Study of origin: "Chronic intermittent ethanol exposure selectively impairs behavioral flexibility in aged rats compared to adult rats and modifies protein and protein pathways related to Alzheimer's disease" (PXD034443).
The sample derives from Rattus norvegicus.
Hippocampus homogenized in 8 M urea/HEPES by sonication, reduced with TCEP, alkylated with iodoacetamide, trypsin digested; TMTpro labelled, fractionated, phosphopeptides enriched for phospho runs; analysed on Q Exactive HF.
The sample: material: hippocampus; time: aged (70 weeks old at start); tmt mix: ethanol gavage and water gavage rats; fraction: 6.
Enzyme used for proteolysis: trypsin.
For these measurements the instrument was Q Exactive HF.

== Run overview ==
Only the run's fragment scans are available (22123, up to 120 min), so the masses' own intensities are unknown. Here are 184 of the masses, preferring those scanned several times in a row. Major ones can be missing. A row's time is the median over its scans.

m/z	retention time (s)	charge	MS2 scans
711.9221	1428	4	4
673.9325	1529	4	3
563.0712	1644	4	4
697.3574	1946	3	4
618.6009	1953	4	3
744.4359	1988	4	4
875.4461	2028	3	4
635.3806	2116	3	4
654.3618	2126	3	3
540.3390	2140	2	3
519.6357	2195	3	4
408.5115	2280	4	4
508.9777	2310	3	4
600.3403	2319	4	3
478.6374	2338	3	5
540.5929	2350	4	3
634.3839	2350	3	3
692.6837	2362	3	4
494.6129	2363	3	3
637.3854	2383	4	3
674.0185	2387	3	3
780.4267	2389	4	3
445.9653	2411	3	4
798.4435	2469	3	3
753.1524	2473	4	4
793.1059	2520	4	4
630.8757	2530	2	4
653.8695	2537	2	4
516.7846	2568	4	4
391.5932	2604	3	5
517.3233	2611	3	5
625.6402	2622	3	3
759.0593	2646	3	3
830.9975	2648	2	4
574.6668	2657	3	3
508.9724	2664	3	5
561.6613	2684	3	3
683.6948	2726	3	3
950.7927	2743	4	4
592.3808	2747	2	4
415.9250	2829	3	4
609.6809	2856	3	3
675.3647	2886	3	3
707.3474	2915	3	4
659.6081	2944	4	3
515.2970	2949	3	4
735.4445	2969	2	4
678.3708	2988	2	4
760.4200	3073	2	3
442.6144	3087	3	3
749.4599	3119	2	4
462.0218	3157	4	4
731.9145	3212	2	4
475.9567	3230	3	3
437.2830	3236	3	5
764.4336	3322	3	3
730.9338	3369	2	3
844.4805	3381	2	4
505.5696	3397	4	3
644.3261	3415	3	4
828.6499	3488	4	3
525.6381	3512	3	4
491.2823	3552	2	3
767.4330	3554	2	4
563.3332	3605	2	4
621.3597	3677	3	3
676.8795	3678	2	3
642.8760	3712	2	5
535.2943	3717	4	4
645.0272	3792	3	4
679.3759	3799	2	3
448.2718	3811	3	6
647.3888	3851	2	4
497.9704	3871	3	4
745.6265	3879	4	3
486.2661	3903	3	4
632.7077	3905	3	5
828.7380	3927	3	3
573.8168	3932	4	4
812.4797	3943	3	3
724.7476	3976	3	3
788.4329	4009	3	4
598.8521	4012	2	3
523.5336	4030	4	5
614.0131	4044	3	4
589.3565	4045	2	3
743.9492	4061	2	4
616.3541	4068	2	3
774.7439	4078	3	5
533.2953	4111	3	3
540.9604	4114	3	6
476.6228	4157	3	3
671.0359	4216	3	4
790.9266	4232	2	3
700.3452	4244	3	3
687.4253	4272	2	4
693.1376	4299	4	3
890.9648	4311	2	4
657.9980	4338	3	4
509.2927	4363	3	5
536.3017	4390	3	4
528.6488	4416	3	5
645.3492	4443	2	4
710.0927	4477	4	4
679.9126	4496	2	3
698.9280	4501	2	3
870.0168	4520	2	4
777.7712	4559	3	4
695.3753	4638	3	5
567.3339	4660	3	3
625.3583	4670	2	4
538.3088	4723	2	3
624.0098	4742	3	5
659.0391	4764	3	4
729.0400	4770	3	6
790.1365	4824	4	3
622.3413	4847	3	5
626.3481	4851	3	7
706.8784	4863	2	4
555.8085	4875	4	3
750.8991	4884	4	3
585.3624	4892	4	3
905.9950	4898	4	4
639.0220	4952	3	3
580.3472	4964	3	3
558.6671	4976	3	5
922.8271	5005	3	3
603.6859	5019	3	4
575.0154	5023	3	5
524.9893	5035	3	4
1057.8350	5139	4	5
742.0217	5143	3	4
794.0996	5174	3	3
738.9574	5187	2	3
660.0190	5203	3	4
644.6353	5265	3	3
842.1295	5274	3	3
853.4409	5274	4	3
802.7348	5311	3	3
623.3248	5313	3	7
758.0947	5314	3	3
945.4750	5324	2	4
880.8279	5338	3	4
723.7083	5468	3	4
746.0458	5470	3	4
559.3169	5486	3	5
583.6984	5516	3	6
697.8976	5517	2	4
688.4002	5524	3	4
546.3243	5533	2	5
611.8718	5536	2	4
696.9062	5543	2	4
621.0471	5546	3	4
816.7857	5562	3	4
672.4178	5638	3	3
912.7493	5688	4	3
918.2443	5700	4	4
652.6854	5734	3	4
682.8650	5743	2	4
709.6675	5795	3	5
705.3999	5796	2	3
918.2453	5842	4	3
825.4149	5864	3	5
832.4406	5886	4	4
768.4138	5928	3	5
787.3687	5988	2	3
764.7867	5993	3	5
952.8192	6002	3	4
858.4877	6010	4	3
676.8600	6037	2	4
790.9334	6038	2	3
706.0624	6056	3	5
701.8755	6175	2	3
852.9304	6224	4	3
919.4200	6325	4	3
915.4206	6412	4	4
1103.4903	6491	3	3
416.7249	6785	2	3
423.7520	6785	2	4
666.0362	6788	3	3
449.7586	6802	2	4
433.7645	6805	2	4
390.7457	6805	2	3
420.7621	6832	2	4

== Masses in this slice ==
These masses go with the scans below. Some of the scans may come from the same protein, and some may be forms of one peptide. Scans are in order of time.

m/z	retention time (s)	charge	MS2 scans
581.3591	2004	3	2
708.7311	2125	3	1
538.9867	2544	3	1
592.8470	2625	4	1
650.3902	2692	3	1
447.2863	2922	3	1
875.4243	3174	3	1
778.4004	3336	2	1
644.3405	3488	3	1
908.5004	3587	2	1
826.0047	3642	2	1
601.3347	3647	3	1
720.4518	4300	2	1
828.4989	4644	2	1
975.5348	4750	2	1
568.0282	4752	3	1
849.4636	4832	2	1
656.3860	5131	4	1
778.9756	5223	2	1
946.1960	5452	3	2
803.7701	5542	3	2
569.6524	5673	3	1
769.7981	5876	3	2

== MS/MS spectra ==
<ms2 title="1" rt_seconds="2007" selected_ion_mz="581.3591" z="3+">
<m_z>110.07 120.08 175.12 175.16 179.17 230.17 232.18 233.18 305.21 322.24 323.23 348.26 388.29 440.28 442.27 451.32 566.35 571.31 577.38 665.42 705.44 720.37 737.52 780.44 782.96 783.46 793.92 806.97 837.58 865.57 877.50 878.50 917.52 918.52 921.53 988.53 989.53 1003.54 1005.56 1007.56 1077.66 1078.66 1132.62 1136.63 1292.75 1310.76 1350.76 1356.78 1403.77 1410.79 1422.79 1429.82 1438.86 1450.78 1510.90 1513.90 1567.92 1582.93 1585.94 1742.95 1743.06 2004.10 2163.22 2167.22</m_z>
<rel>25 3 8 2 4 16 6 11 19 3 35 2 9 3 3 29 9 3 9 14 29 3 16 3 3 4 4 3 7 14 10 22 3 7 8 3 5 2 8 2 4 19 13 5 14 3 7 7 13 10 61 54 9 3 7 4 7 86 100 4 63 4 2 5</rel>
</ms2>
What each peak is: [(305.21, "whole tag"), (451.32, "y1"), (566.35, "y2"), (665.42, "y3"), (737.52, "b1"), (780.44, "y4"), (837.58, "a2"), (865.57, "b2"), (877.50, "y5"), (988.53, "y6-NH3"), (1005.56, "y6"), (1077.66, "b4")]
Top hit: [TMTpro]-K[TMTpro]QPDVDK[TMTpro] (0.90)

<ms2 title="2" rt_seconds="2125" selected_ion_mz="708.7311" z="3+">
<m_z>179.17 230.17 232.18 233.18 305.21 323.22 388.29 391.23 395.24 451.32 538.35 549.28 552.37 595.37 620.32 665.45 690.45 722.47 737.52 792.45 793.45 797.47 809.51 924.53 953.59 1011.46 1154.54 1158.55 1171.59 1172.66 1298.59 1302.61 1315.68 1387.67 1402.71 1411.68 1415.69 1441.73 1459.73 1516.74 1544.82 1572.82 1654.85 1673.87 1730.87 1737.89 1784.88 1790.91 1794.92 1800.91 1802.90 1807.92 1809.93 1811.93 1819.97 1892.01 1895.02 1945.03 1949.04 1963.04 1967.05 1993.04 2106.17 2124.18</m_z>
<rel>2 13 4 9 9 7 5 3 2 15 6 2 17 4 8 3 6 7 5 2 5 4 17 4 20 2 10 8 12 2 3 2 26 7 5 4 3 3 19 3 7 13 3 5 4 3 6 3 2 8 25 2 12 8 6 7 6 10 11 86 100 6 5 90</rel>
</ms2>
What each peak is: [(305.21, "whole tag"), (451.32, "y1"), (552.37, "y2"), (665.45, "y3"), (722.47, "y4"), (737.52, "b1"), (809.51, "y5"), (924.53, "y6"), (953.59, "b3"), (1171.59, "y8"), (1315.68, "b6"), (1387.67, "y10"), (1402.71, "b7"), (1441.73, "b8-H2O"), (1459.73, "b8"), (1544.82, "a9"), (1572.82, "b9"), (1673.87, "b10"), (2124.18, "prec")]
Top hit: [TMTpro]-K[TMTpro]TDSC[Carbamidomethyl]DSGITK[TMTpro] (0.99)

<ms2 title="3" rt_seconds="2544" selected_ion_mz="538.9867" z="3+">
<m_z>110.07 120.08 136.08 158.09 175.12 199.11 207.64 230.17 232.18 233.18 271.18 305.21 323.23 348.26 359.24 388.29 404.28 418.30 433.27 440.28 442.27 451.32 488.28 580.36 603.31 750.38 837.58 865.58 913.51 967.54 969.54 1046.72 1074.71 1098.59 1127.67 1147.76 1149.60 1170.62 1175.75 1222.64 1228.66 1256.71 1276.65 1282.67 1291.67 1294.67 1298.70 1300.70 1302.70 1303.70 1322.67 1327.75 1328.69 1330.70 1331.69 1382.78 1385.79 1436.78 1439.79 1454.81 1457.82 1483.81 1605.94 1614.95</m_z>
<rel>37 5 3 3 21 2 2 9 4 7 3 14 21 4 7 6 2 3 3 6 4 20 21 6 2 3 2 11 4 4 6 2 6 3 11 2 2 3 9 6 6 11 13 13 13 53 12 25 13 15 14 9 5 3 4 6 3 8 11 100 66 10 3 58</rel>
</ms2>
What each peak is: [(120.08, "F immonium"), (158.09, "y1-NH3"), (175.12, "y1"), (271.18, "y2-NH3"), (305.21, "whole tag"), (359.24, "y3"), (433.27, "b1"), (488.28, "y4"), (603.31, "y5"), (750.38, "y6"), (837.58, "a2"), (865.58, "b2"), (1127.67, "b4"), (1256.71, "b5"), (1327.75, "b6"), (1614.95, "prec")]
Top hit: [TMTpro]-QK[TMTpro]FDEALR (0.90)

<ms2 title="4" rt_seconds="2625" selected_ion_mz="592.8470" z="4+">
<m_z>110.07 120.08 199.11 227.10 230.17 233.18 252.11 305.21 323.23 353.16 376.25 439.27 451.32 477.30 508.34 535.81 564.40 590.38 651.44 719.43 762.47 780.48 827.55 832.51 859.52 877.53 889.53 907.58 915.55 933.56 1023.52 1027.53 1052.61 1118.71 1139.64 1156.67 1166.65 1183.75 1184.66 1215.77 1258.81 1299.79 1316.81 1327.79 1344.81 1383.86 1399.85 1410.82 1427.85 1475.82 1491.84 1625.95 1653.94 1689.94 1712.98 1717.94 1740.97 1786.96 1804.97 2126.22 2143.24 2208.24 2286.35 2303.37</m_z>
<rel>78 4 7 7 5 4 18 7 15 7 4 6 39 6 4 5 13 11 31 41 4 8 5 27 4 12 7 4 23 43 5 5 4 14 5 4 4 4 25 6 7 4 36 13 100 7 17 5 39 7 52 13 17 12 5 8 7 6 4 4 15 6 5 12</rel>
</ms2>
What each peak is: [(305.21, "whole tag"), (439.27, "y5(2+)"), (451.32, "y1"), (564.40, "y2"), (651.44, "y3"), (762.47, "y4-H2O"), (780.48, "y4"), (827.55, "b4"), (859.52, "y5-H2O"), (877.53, "y5"), (907.58, "b5-NH3"), (1118.71, "b7"), (1215.77, "b8"), (1316.81, "a9"), (1327.79, "b9-NH3"), (1344.81, "b9"), (1427.85, "b10-CH4SO"), (1491.84, "b10"), (1653.94, "b12-CH4SO"), (1689.94, "a12"), (1717.94, "b12"), (1740.97, "b13-CH4SO"), (1786.96, "b13-H2O"), (1804.97, "b13")]
Top hit: [TMTpro]-RLPRPPPPEM[Oxidation]PESLK[TMTpro] (0.95)

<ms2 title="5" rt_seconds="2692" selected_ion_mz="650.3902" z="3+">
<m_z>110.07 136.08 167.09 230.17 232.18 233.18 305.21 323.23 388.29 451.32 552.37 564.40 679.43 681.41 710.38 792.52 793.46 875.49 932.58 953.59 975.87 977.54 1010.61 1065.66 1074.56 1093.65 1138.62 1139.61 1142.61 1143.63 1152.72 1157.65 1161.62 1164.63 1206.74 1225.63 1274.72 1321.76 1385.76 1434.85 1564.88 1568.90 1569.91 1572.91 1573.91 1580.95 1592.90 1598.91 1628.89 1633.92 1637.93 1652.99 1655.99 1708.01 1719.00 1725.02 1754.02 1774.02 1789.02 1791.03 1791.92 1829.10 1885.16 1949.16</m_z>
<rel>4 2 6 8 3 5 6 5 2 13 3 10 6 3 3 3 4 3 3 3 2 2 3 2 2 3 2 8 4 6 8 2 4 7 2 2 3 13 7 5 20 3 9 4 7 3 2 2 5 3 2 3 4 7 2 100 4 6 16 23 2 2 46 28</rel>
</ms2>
What each peak is: [(305.21, "whole tag"), (451.32, "y1"), (564.40, "y2"), (679.43, "y3"), (792.52, "y4"), (932.58, "y6-CH4SO"), (953.59, "b3"), (1010.61, "b4"), (1093.65, "b5-CH4SO"), (1157.65, "b5"), (1206.74, "b6-CH4SO"), (1321.76, "b7-CH4SO"), (1385.76, "b7"), (1434.85, "b8-CH4SO"), (1949.16, "prec")]
Top hit: [TMTpro]-SK[TMTpro]EGM[Oxidation]IDIK[TMTpro] (0.90)

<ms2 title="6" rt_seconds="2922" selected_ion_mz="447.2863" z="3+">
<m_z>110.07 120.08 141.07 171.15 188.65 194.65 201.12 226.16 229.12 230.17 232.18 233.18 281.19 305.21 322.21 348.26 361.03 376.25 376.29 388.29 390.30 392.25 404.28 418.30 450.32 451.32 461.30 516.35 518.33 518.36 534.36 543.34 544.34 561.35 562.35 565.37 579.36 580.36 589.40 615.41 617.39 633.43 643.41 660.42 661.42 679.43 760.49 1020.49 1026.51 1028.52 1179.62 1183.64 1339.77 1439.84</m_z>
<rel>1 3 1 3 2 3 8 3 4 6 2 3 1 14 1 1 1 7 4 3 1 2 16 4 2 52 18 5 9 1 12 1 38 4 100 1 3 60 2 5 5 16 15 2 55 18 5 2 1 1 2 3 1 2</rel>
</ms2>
What each peak is: [(201.12, "internal TV"), (226.16, "y1(2+)"), (229.12, "internal VE"), (305.21, "whole tag"), (376.29, "a1"), (404.28, "b1"), (451.32, "y1"), (461.30, "b2"), (534.36, "a3"), (544.34, "b3-H2O"), (562.35, "b3"), (580.36, "y2"), (633.43, "a4"), (643.41, "b4-H2O"), (661.42, "b4"), (679.43, "y3"), (760.49, "b5")]
Top hit: [TMTpro]-VGTVVEK[TMTpro] (0.99)

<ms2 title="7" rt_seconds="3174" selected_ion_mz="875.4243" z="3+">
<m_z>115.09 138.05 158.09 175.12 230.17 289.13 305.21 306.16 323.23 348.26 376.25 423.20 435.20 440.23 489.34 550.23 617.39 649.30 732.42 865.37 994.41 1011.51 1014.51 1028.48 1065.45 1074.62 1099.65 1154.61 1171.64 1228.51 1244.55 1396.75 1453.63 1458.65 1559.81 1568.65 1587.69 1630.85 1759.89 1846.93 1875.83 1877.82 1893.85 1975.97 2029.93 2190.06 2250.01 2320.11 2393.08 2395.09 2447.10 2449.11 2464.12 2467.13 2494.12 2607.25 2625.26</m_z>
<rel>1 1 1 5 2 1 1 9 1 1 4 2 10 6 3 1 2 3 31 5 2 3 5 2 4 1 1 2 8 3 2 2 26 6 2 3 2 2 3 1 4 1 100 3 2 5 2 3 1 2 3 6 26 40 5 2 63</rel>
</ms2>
What each peak is: [(158.09, "y1-NH3"), (175.12, "y1"), (289.13, "y2-NH3"), (305.21, "whole tag"), (306.16, "y2"), (348.26, "a1"), (376.25, "b1"), (435.20, "y3"), (440.23, "internal DPAR"), (489.34, "b2"), (550.23, "y4"), (617.39, "b3"), (649.30, "y5"), (732.42, "b4"), (865.37, "y7"), (994.41, "y8"), (1065.45, "y9"), (1154.61, "b8-NH3"), (1171.64, "b8"), (1228.51, "y10"), (1396.75, "b10"), (1453.63, "y12"), (1559.81, "b11"), (1568.65, "y13"), (1630.85, "b12"), (1759.89, "b13"), (1846.93, "b14"), (1875.83, "y16-NH3"), (1975.97, "b15"), (2190.06, "b17")]
Top hit: [TMTpro]-AIQDPARDPQYAESEVDEMR (0.99)

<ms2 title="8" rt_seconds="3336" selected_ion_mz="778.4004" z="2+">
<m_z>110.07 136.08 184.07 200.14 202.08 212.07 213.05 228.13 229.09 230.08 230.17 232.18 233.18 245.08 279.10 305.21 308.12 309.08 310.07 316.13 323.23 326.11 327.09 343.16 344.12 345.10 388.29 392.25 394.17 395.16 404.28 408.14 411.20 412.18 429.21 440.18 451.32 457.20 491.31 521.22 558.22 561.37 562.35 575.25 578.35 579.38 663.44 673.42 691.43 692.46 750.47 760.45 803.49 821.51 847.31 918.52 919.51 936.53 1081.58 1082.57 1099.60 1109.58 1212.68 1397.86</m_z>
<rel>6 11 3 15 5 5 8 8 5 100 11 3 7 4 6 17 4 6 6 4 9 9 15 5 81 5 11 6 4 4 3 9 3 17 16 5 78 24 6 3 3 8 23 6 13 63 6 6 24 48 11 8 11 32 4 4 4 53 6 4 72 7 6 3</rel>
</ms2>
What each peak is: [(136.08, "Y immonium"), (200.14, "internal NI-CO"), (202.08, "a2"), (212.07, "b2-H2O"), (213.05, "b2-NH3"), (228.13, "internal NI"), (230.08, "b2"), (245.08, "internal DE"), (279.10, "internal YD"), (305.21, "whole tag"), (316.13, "a3"), (326.11, "b3-H2O"), (327.09, "b3-NH3"), (343.16, "internal DNI"), (344.12, "b3"), (408.14, "internal YDE"), (429.21, "a4"), (440.18, "b4-NH3"), (451.32, "y1"), (457.20, "b4"), (521.22, "internal IYDE"), (561.37, "y2-H2O"), (562.35, "y2-NH3"), (579.38, "y2"), (692.46, "y3"), (803.49, "y4-H2O"), (821.51, "y4"), (847.31, "b7-NH3"), (918.52, "y5-H2O"), (919.51, "y5-NH3"), (936.53, "y5"), (1081.58, "y6-H2O"), (1082.57, "y6-NH3"), (1099.60, "y6"), (1212.68, "y7")]
Top hit: NDNIYDELQK[TMTpro] (0.99)

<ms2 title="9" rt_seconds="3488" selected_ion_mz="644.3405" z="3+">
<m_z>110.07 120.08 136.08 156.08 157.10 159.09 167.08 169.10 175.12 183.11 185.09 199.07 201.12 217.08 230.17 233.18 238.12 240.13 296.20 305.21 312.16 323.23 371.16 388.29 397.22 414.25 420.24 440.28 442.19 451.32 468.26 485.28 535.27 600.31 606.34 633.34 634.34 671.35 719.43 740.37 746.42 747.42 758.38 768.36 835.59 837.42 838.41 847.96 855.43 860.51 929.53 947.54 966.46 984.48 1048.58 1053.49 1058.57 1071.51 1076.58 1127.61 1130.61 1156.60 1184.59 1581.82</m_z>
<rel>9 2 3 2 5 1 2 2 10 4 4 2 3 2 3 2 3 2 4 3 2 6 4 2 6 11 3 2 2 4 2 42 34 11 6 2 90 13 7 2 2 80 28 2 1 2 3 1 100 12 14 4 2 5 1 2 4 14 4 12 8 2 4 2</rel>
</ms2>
What each peak is: [(157.10, "internal PS-CO"), (167.08, "internal PS-H2O"), (169.10, "internal AP"), (175.12, "y1"), (183.11, "internal LS-H2O"), (185.09, "internal PS"), (199.07, "internal SE-H2O"), (201.12, "internal LS"), (217.08, "internal SE"), (240.13, "internal APA"), (305.21, "whole tag"), (371.16, "internal PSAD"), (397.22, "y4-NH3"), (414.25, "y4"), (420.24, "b1"), (442.19, "internal PSADA"), (468.26, "y5-NH3"), (485.28, "y5"), (535.27, "b2"), (600.31, "y6"), (606.34, "a3"), (634.34, "b3"), (671.35, "y7"), (719.43, "a4"), (740.37, "y8-H2O"), (747.42, "b4"), (758.38, "y8"), (837.42, "y9-H2O"), (838.41, "y9-NH3"), (855.43, "y9"), (860.51, "b5"), (929.53, "b6-H2O"), (947.54, "b6"), (966.46, "y10-H2O"), (984.48, "y10"), (1048.58, "a7"), (1053.49, "y11-H2O"), (1058.57, "b7-H2O"), (1071.51, "y11"), (1076.58, "b7"), (1184.59, "y12")]
Top hit: [TMTpro]-DDVILSEPSADAPAAR (0.99)

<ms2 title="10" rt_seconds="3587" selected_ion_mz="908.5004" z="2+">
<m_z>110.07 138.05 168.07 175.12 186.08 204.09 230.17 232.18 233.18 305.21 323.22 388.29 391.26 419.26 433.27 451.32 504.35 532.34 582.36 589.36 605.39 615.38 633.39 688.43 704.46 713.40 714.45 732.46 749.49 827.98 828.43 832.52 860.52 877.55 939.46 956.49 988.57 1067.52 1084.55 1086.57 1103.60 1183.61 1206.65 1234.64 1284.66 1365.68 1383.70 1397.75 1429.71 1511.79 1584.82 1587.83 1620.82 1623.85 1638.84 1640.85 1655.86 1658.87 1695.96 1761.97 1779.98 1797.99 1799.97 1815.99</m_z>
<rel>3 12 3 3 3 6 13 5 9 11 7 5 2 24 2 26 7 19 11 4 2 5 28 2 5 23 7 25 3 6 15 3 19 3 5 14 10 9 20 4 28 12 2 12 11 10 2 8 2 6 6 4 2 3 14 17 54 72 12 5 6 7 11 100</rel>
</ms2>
What each peak is: [(305.21, "whole tag"), (391.26, "a1"), (419.26, "b1"), (451.32, "y1"), (504.35, "a2"), (532.34, "b2"), (582.36, "y2"), (605.39, "a3"), (615.38, "b3-H2O"), (633.39, "b3"), (704.46, "a4"), (713.40, "y3"), (714.45, "b4-H2O"), (732.46, "b4"), (828.43, "y4"), (832.52, "a5"), (860.52, "b5"), (939.46, "y5-NH3"), (956.49, "y5"), (988.57, "b6"), (1067.52, "y6-NH3"), (1084.55, "y6"), (1086.57, "b7-NH3"), (1103.60, "b7"), (1183.61, "y7"), (1206.65, "a8"), (1234.64, "b8"), (1284.66, "y8"), (1365.68, "b9"), (1397.75, "y9"), (1815.99, "prec")]
Top hit: [TMTpro]-NLTVQQDMMK[TMTpro] (0.99)

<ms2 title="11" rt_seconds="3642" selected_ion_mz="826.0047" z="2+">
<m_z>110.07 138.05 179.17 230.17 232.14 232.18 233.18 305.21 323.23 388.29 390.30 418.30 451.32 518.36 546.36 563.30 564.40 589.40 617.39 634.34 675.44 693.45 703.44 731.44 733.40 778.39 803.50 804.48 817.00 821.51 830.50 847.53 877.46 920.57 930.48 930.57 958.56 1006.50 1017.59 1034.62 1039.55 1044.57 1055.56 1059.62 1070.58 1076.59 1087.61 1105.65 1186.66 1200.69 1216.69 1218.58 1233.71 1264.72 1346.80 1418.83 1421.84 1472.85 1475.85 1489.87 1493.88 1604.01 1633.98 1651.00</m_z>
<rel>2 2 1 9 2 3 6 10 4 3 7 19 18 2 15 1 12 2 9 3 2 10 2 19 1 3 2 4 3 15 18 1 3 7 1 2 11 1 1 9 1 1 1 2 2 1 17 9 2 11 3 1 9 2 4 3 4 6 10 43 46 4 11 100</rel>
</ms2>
What each peak is: [(305.21, "whole tag"), (390.30, "a1"), (418.30, "b1"), (451.32, "y1"), (518.36, "a2"), (546.36, "b2"), (564.40, "y2"), (589.40, "a3"), (617.39, "b3"), (675.44, "y3-H2O"), (693.45, "y3"), (703.44, "a4"), (731.44, "b4"), (803.50, "y4-H2O"), (804.48, "y4-NH3"), (817.00, "prec-H2O(2+)"), (821.51, "y4"), (830.50, "b5"), (920.57, "y5"), (930.57, "a6"), (958.56, "b6"), (1017.59, "y6-NH3"), (1034.62, "y6"), (1059.62, "a7"), (1070.58, "b7-NH3"), (1087.61, "b7"), (1105.65, "y7"), (1200.69, "b8"), (1216.69, "y8-NH3"), (1233.71, "y8"), (1651.00, "prec")]
Top hit: [TMTpro]-LQANVQELK[TMTpro] (0.99)

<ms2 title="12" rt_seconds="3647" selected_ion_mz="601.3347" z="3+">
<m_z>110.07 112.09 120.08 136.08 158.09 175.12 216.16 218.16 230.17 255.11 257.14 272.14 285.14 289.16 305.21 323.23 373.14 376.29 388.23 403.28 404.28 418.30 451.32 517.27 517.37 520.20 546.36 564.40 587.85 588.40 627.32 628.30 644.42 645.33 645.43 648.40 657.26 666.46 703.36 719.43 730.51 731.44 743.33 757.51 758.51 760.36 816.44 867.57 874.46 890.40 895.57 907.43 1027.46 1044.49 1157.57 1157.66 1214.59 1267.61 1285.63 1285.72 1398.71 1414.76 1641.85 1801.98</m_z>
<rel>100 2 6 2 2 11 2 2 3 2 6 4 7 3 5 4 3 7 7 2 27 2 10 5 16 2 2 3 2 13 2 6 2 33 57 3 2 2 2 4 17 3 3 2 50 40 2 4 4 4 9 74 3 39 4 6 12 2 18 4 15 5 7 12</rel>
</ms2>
What each peak is: [(110.07, "H immonium"), (112.09, "R-NH3 immonium"), (120.08, "F immonium"), (158.09, "y1-NH3"), (175.12, "y1"), (257.14, "internal HF-CO"), (272.14, "y2-NH3"), (285.14, "internal HF"), (289.16, "y2"), (305.21, "whole tag"), (373.14, "internal DQE"), (376.29, "a1"), (388.23, "y3"), (404.28, "b1"), (517.27, "y4"), (517.37, "b2"), (520.20, "internal FDQE"), (588.40, "b3"), (627.32, "y5-H2O"), (628.30, "y5-NH3"), (645.33, "y5"), (645.43, "b4"), (730.51, "a5"), (743.33, "y6-NH3"), (758.51, "b5"), (760.36, "y6"), (867.57, "a6"), (890.40, "y7-NH3"), (895.57, "b6"), (907.43, "y7"), (1027.46, "y8-NH3"), (1044.49, "y8"), (1157.57, "y9"), (1157.66, "b8"), (1214.59, "y10"), (1267.61, "y11-H2O"), (1285.63, "y11"), (1285.72, "b9"), (1398.71, "y12"), (1414.76, "b10"), (1801.98, "prec")]
Top hit: [TMTpro]-VIAGLHFDQEVNR (0.99)

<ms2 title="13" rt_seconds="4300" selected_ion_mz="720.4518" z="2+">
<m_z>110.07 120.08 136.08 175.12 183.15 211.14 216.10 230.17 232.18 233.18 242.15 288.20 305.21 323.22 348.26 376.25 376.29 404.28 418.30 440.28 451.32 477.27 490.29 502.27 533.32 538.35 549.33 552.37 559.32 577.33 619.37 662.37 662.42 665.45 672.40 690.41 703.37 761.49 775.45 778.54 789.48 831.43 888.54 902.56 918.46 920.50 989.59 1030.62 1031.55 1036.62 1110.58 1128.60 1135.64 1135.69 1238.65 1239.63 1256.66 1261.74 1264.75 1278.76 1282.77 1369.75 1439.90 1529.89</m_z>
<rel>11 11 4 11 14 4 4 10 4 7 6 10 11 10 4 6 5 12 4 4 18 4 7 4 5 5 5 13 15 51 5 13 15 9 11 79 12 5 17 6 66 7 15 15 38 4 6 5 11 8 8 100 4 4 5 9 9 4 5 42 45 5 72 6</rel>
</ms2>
What each peak is: [(305.21, "whole tag"), (376.29, "a1"), (404.28, "b1"), (451.32, "y1"), (533.32, "b2"), (552.37, "y2"), (662.37, "b3"), (665.45, "y3"), (775.45, "b4"), (778.54, "y4"), (888.54, "b5"), (989.59, "b6"), (1036.62, "y6"), (1439.90, "prec")]
Top hit: [TMTpro]-VEELLTK[TMTpro] (0.90)
Probable second peptide in the scan: [TMTpro]-ANSLVLQPISQSQAEIR/3 at m/z 720.08, with y1 175.12, y2 288.20, b2 490.29, b3 577.33, b4 690.41, y6 703.37, b5 789.48, y7 831.43, b6 902.56, y8 918.46, b7 1030.62, y9 1031.55, y10 1128.60, y11 1256.66, y12 1369.75

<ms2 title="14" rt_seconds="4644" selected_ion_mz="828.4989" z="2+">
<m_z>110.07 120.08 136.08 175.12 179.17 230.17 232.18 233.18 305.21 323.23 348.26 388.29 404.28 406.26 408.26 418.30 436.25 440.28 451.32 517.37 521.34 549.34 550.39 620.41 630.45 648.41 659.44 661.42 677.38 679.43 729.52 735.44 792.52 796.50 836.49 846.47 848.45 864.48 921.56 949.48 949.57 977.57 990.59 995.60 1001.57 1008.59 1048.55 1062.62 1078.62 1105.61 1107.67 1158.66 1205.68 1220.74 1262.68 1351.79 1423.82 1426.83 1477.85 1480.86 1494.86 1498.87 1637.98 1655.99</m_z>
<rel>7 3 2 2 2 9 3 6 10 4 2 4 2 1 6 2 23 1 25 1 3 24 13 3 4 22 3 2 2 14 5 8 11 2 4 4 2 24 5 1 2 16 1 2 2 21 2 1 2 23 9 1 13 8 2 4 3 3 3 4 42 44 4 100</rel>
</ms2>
What each peak is: [(305.21, "whole tag"), (408.26, "a1"), (436.25, "b1"), (451.32, "y1"), (521.34, "a2"), (549.34, "b2"), (550.39, "y2"), (620.41, "a3"), (648.41, "b3"), (661.42, "y3-H2O"), (679.43, "y3"), (735.44, "b4"), (792.52, "y4"), (836.49, "a5"), (846.47, "b5-H2O"), (864.48, "b5"), (921.56, "y5"), (949.57, "a6"), (977.57, "b6"), (990.59, "y6-H2O"), (1008.59, "y6"), (1107.67, "y7"), (1205.68, "b8"), (1220.74, "y8"), (1655.99, "prec")]
Top hit: [TMTpro]-MLVSEIEVK[TMTpro] (0.99)

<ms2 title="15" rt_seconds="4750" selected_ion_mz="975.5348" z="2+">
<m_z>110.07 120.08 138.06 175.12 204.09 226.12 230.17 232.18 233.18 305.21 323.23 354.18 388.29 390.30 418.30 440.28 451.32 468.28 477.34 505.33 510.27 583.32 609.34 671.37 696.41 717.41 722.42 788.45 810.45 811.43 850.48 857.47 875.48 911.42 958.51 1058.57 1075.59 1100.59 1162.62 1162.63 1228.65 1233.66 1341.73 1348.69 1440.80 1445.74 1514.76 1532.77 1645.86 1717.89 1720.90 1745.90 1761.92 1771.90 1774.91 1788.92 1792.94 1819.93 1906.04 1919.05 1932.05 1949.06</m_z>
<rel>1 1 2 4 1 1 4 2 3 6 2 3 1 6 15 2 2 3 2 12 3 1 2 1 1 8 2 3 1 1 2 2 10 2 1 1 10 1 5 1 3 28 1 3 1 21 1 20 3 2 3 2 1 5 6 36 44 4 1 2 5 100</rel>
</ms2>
What each peak is: [(120.08, "F immonium"), (175.12, "y1"), (305.21, "whole tag"), (354.18, "internal PQQ"), (390.30, "a1"), (418.30, "b1"), (477.34, "a2"), (505.33, "b2"), (510.27, "y4"), (609.34, "y5"), (717.41, "b4"), (722.42, "y6"), (788.45, "b5"), (850.48, "y7"), (857.47, "b6-H2O"), (875.48, "b6"), (1058.57, "y9-NH3"), (1075.59, "y9"), (1100.59, "b8"), (1162.62, "y10"), (1228.65, "b9"), (1233.66, "y11"), (1341.73, "b10"), (1348.69, "y12"), (1440.80, "b11"), (1445.74, "y13"), (1514.76, "y14-H2O"), (1532.77, "y14")]
Top hit: [TMTpro]-LSPDASPQQLVSTFR (0.99)

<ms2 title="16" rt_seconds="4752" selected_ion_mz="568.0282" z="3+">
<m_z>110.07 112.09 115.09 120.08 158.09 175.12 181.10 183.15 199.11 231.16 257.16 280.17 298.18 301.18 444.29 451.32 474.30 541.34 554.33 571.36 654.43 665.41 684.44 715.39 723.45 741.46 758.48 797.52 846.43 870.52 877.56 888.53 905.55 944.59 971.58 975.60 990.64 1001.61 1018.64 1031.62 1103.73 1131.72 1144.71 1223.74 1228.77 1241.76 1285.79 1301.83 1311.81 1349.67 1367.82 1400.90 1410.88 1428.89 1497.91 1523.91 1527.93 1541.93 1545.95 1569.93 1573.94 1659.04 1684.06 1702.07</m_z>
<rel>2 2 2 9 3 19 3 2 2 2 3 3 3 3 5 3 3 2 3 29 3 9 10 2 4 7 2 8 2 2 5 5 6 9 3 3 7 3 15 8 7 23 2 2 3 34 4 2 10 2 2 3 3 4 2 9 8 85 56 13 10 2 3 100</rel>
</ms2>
What each peak is: [(112.09, "R-NH3 immonium"), (120.08, "F immonium"), (158.09, "y1-NH3"), (175.12, "y1"), (231.16, "b1(2+)"), (257.16, "y2-NH3"), (280.17, "internal PLS-H2O"), (298.18, "internal PLS"), (474.30, "y4"), (541.34, "b2-NH3"), (554.33, "y5-NH3"), (571.36, "y5"), (654.43, "b3-NH3"), (665.41, "b9(2+)"), (684.44, "y6"), (741.46, "b4-NH3"), (758.48, "b4"), (797.52, "y7"), (877.56, "a5"), (888.53, "b5-NH3"), (905.55, "b5"), (944.59, "y8"), (990.64, "a6"), (1001.61, "b6-NH3"), (1018.64, "b6"), (1031.62, "y9"), (1103.73, "a7"), (1131.72, "b7"), (1144.71, "y10"), (1223.74, "y11-H2O"), (1228.77, "b8"), (1241.76, "y11"), (1311.81, "b9-H2O"), (1400.90, "a10"), (1410.88, "b10-H2O"), (1428.89, "b10"), (1702.07, "prec")]
Top hit: [TMTpro]-RPLSFLLPTVVR (0.99)

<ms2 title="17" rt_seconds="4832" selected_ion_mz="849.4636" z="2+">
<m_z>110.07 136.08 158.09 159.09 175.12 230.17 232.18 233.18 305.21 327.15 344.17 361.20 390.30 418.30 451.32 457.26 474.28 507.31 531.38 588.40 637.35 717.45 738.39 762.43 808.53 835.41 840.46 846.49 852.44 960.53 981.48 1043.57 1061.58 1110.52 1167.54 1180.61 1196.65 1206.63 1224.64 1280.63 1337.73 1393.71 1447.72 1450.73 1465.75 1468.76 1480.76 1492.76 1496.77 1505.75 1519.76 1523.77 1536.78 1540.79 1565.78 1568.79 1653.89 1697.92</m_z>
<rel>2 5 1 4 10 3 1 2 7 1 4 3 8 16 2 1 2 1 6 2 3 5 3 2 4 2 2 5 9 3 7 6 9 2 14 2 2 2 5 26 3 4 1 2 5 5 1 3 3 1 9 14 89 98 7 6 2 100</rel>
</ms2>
What each peak is: [(136.08, "Y immonium"), (158.09, "y1-NH3"), (159.09, "W immonium"), (175.12, "y1"), (305.21, "whole tag"), (344.17, "y2-NH3"), (361.20, "y2"), (390.30, "a1"), (418.30, "b1"), (457.26, "y3-NH3"), (474.28, "y3"), (531.38, "b2"), (588.40, "b3"), (637.35, "y4"), (717.45, "b4"), (738.39, "y5"), (835.41, "y6-NH3"), (840.46, "prec-H2O(2+)"), (846.49, "b5"), (852.44, "y6"), (960.53, "b6"), (981.48, "y7"), (1043.57, "b7-H2O"), (1061.58, "b7"), (1110.52, "y8"), (1167.54, "y9"), (1196.65, "a8"), (1206.63, "b8-H2O"), (1224.64, "b8"), (1280.63, "y10"), (1337.73, "b9"), (1697.92, "prec")]
Top hit: [TMTpro]-ILGEENTYLWR (0.99)

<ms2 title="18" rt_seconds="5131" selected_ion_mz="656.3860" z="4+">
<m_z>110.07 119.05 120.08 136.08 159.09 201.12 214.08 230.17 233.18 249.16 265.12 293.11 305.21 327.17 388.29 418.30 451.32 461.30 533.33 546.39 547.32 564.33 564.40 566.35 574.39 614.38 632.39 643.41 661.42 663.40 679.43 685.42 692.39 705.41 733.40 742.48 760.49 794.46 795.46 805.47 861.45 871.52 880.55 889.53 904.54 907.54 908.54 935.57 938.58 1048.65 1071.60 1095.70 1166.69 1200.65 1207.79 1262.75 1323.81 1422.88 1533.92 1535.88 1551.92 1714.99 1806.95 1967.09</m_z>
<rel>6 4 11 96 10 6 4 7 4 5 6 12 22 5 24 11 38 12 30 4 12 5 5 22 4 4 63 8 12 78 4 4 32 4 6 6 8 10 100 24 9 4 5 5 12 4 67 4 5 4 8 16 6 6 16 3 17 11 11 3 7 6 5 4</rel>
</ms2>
What each peak is: [(136.08, "Y immonium"), (265.12, "internal YE-CO"), (293.11, "internal YE"), (305.21, "whole tag"), (418.30, "b1"), (451.32, "y1"), (533.33, "b2"), (546.39, "internal IK[TMTpro]"), (566.35, "y2"), (614.38, "b3-H2O"), (632.39, "b3"), (661.42, "internal DIK[TMTpro]"), (663.40, "y3"), (760.49, "internal VDIK[TMTpro]"), (795.46, "b4"), (880.55, "a5"), (908.54, "b5"), (1071.60, "b6"), (1095.70, "y4"), (1200.65, "b7"), (1323.81, "y6"), (1422.88, "y7"), (1533.92, "y8-H2O"), (1551.92, "y8"), (1714.99, "y9")]
Top hit: [TMTpro]-IDVYLYEVDIK[TMTpro]PDK[TMTpro] (0.99)

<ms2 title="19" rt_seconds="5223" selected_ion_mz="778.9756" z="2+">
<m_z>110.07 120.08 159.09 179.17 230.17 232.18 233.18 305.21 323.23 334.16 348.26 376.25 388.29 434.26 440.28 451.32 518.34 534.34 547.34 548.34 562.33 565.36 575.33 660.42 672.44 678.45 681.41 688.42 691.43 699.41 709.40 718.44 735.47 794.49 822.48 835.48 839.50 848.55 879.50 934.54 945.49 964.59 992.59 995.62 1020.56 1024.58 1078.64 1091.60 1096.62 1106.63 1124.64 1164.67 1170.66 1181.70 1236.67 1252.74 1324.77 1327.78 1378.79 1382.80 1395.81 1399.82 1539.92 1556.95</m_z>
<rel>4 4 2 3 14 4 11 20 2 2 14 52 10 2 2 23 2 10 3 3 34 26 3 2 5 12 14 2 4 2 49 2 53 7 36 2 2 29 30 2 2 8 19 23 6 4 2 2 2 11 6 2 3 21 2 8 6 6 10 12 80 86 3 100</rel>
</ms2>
What each peak is: [(120.08, "F immonium"), (159.09, "W immonium"), (305.21, "whole tag"), (334.16, "internal WF"), (348.26, "a1"), (376.25, "b1"), (451.32, "y1"), (534.34, "a2"), (548.34, "y2-NH3"), (562.33, "b2"), (565.36, "y2"), (678.45, "y3"), (681.41, "a3"), (709.40, "b3"), (718.44, "y4-NH3"), (735.47, "y4"), (794.49, "a4"), (822.48, "b4"), (848.55, "y5"), (879.50, "b5"), (964.59, "a6"), (992.59, "b6"), (995.62, "y6"), (1078.64, "a7"), (1106.63, "b7"), (1164.67, "y7-NH3"), (1181.70, "y7"), (1556.95, "prec")]
Top hit: [TMTpro]-AWFLGLNK[TMTpro] (0.99)

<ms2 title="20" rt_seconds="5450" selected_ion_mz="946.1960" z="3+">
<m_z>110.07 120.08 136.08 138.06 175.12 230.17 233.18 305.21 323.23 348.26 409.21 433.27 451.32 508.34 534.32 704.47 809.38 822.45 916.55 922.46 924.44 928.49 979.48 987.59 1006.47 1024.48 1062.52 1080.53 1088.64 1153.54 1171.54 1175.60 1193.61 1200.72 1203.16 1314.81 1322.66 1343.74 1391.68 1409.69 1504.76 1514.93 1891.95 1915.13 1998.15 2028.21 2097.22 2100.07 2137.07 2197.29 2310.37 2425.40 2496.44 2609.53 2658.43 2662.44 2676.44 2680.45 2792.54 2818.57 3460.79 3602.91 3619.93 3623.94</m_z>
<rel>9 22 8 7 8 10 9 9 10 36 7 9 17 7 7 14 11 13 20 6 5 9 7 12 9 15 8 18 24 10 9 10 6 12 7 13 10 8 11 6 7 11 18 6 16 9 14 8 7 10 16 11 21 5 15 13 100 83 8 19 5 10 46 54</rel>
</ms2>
What each peak is: [(305.21, "whole tag"), (433.27, "b1"), (451.32, "y1"), (534.32, "b2"), (704.47, "y3"), (809.38, "b4"), (916.55, "y5"), (922.46, "b5"), (979.48, "b6"), (987.59, "y6"), (1062.52, "b7-H2O"), (1080.53, "b7"), (1088.64, "y7"), (1175.60, "b8-H2O"), (1193.61, "b8"), (1314.81, "y9"), (1322.66, "b9"), (1391.68, "b10-H2O"), (1409.69, "b10"), (1504.76, "b11-H2O"), (1514.93, "y11"), (1915.13, "y15"), (2028.21, "y16")]
Top hit: [TMTpro]-QTC[Carbamidomethyl]DLGTLESLLLTAPDRPK[TMTpro] (0.99)

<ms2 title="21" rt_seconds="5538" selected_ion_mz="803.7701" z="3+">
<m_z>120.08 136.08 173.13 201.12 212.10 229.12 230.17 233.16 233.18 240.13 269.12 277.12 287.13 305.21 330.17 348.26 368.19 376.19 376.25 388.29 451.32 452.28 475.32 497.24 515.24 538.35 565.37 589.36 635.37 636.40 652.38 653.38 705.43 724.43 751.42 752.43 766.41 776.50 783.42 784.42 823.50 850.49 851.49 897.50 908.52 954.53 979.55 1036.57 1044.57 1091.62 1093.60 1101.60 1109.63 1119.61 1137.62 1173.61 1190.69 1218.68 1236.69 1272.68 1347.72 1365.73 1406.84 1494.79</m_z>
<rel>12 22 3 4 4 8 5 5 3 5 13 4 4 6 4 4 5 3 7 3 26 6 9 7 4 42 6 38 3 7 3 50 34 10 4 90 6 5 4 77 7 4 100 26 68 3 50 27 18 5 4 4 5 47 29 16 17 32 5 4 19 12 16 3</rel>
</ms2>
What each peak is: [(120.08, "F immonium"), (136.08, "Y immonium"), (173.13, "internal TV-CO"), (201.12, "internal TV"), (229.12, "internal VE"), (277.12, "internal EF"), (287.13, "internal GAGT"), (305.21, "whole tag"), (330.17, "internal TVE"), (348.26, "a1"), (376.19, "internal VEF"), (376.25, "b1"), (451.32, "y1"), (475.32, "b2"), (538.35, "y2"), (589.36, "b3"), (635.37, "y3-H2O"), (653.38, "y3"), (724.43, "a4"), (752.43, "b4"), (766.41, "y4-H2O"), (784.42, "y4"), (823.50, "a5"), (851.49, "b5"), (897.50, "y5"), (908.52, "b6"), (979.55, "b7"), (1036.57, "b8"), (1044.57, "y6"), (1109.63, "a9"), (1119.61, "b9-H2O"), (1137.62, "b9"), (1173.61, "y7"), (1218.68, "b10-H2O"), (1236.69, "b10"), (1272.68, "y8"), (1347.72, "b11-H2O"), (1365.73, "b11"), (1494.79, "b12-H2O")]
Top hit: [TMTpro]-AVNYVGAGTVEFIMDSK[TMTpro] (0.99)

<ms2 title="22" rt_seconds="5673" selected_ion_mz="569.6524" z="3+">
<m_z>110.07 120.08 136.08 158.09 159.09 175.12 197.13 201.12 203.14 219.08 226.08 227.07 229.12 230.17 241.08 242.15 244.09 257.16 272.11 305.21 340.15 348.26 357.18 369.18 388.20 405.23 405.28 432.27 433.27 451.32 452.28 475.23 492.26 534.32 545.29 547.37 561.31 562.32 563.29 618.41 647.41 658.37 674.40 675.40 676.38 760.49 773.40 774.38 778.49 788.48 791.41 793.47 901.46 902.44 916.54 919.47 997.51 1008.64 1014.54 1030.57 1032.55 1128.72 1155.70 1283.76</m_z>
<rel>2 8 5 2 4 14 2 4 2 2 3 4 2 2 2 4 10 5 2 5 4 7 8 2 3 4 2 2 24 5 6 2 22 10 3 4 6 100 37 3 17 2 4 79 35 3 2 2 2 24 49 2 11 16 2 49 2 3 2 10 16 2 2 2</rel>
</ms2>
What each peak is: [(158.09, "y1-NH3"), (175.12, "y1"), (201.12, "internal DL-CO"), (219.08, "internal SM"), (229.12, "internal DL"), (242.15, "internal IQ"), (244.09, "internal QD"), (257.16, "y2-NH3"), (305.21, "whole tag"), (357.18, "internal IQD"), (388.20, "y3-NH3"), (405.23, "y3"), (405.28, "a1"), (433.27, "b1"), (475.23, "y4-NH3"), (492.26, "y4"), (534.32, "a2"), (545.29, "b2-NH3"), (562.32, "b2"), (563.29, "y5"), (647.41, "a3"), (658.37, "b3-NH3"), (675.40, "b3"), (676.38, "y6"), (760.49, "a4"), (773.40, "y7-H2O"), (774.38, "y7-NH3"), (788.48, "b4"), (791.41, "y7"), (901.46, "y8-H2O"), (902.44, "y8-NH3"), (916.54, "b5"), (919.47, "y8"), (1014.54, "b6-NH3"), (1032.55, "y9")]
Top hit: [TMTpro]-QEIIQDLASMVR (0.99)

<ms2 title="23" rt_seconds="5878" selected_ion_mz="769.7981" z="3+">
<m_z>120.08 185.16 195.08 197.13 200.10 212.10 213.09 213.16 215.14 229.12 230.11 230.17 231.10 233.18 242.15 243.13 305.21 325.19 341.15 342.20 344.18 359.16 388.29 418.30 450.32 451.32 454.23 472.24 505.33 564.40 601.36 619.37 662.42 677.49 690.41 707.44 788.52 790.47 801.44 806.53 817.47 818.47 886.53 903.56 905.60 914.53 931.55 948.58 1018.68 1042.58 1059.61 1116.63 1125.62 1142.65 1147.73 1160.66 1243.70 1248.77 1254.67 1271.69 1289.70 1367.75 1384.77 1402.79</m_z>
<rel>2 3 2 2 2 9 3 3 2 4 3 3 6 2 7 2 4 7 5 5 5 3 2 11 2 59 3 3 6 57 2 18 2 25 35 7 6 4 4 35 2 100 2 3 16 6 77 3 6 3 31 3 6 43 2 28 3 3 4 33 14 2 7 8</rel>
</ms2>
What each peak is: [(185.16, "internal LV-CO"), (200.10, "internal AQ"), (212.10, "internal QT-H2O"), (213.09, "internal TE-H2O"), (213.16, "internal LV"), (215.14, "internal EL-CO"), (229.12, "internal VE"), (230.11, "internal QT"), (231.10, "internal TE"), (242.15, "internal QL"), (243.13, "internal EL"), (305.21, "whole tag"), (341.15, "internal QTE-H2O"), (344.18, "internal TEL"), (359.16, "internal QTE"), (418.30, "b1"), (451.32, "y1"), (472.24, "internal LQTE"), (505.33, "b2"), (564.40, "y2"), (601.36, "b3-H2O"), (619.37, "b3"), (662.42, "a4"), (677.49, "y3"), (690.41, "b4"), (788.52, "y4-H2O"), (790.47, "a5"), (801.44, "b5-NH3"), (806.53, "y4"), (818.47, "b5"), (903.56, "a6"), (905.60, "y5"), (914.53, "b6-NH3"), (931.55, "b6"), (1018.68, "y6"), (1042.58, "b7-NH3"), (1059.61, "b7"), (1142.65, "b8-H2O"), (1147.73, "y7"), (1160.66, "b8"), (1248.77, "y8"), (1271.69, "b9-H2O"), (1289.70, "b9"), (1384.77, "b10-H2O"), (1402.79, "b10")]
Top hit: [TMTpro]-ISNAQLQTELVEILK[TMTpro] (0.99)

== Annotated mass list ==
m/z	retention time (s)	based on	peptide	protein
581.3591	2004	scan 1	[TMTpro]-K[TMTpro]QPDVDK[TMTpro]	Dst
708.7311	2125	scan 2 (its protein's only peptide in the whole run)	[TMTpro]-K[TMTpro]TDSC[Carbamidomethyl]DSGITK[TMTpro]	Kcnh1 (or a close relative) (rests on one peptide)
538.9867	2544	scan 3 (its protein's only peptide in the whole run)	[TMTpro]-QK[TMTpro]FDEALR	Pik3cb (rests on one peptide)
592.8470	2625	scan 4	[TMTpro]-RLPRPPPPEM[Oxidation]PESLK[TMTpro]	Slc25a3
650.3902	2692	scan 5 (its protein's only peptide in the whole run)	[TMTpro]-SK[TMTpro]EGM[Oxidation]IDIK[TMTpro]	Rab6b (rests on one peptide)
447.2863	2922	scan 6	[TMTpro]-VGTVVEK[TMTpro]	Fhit
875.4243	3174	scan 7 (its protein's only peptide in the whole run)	[TMTpro]-AIQDPARDPQYAESEVDEMR	Dync2li1 (rests on one peptide)
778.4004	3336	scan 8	NDNIYDELQK[TMTpro]	Fhit
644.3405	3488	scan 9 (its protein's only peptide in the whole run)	[TMTpro]-DDVILSEPSADAPAAR	Itm2b (rests on one peptide)
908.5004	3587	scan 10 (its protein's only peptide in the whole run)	[TMTpro]-NLTVQQDMMK[TMTpro]	Hagh (rests on one peptide)
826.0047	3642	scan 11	[TMTpro]-LQANVQELK[TMTpro]	Dst
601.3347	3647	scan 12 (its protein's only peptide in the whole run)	[TMTpro]-VIAGLHFDQEVNR	Pcyt2 (rests on one peptide)
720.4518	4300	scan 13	[TMTpro]-VEELLTK[TMTpro]	Scaper
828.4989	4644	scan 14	[TMTpro]-MLVSEIEVK[TMTpro]	Dst
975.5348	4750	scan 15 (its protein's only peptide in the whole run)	[TMTpro]-LSPDASPQQLVSTFR	Abca2 (rests on one peptide)
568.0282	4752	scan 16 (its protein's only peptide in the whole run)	[TMTpro]-RPLSFLLPTVVR	Ggt7 (rests on one peptide)
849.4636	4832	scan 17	[TMTpro]-ILGEENTYLWR	Slc25a3
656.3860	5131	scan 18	[TMTpro]-IDVYLYEVDIK[TMTpro]PDK[TMTpro]	Ago3
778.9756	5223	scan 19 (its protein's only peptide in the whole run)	[TMTpro]-AWFLGLNK[TMTpro]	Fgf12 (or a close relative) (rests on one peptide)
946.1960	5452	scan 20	[TMTpro]-QTC[Carbamidomethyl]DLGTLESLLLTAPDRPK[TMTpro]	Uggt1
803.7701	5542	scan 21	[TMTpro]-AVNYVGAGTVEFIMDSK[TMTpro]	Mccc1
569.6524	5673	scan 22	[TMTpro]-QEIIQDLASMVR	Ago3
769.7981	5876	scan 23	[TMTpro]-ISNAQLQTELVEILK[TMTpro]	Cul5

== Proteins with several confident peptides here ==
- Scans 1, 11 and 14: 3 peptides of Dystonin (Dst, A0A8I5ZQD4). These scans cover residues 1513-1521, 3981-3989 and 7179-7185 of its 7701 residues.
- Scans 4 and 17: 2 peptides of Solute carrier family 25 member 3 (Slc25a3, P16036). These scans cover residues 145-155 and 335-349 of its 356 residues.
- Scans 6 and 8: 2 peptides of Bis(5'-adenosyl)-triphosphatase (Fhit, Q9JIX3). These scans cover residues 65-71 and 110-119 of its 150 residues.
- Scans 18 and 22: 2 peptides of Protein argonaute-3 (Ago3, F1LUS2). These scans cover residues 44-57 and 644-655 of its 867 residues.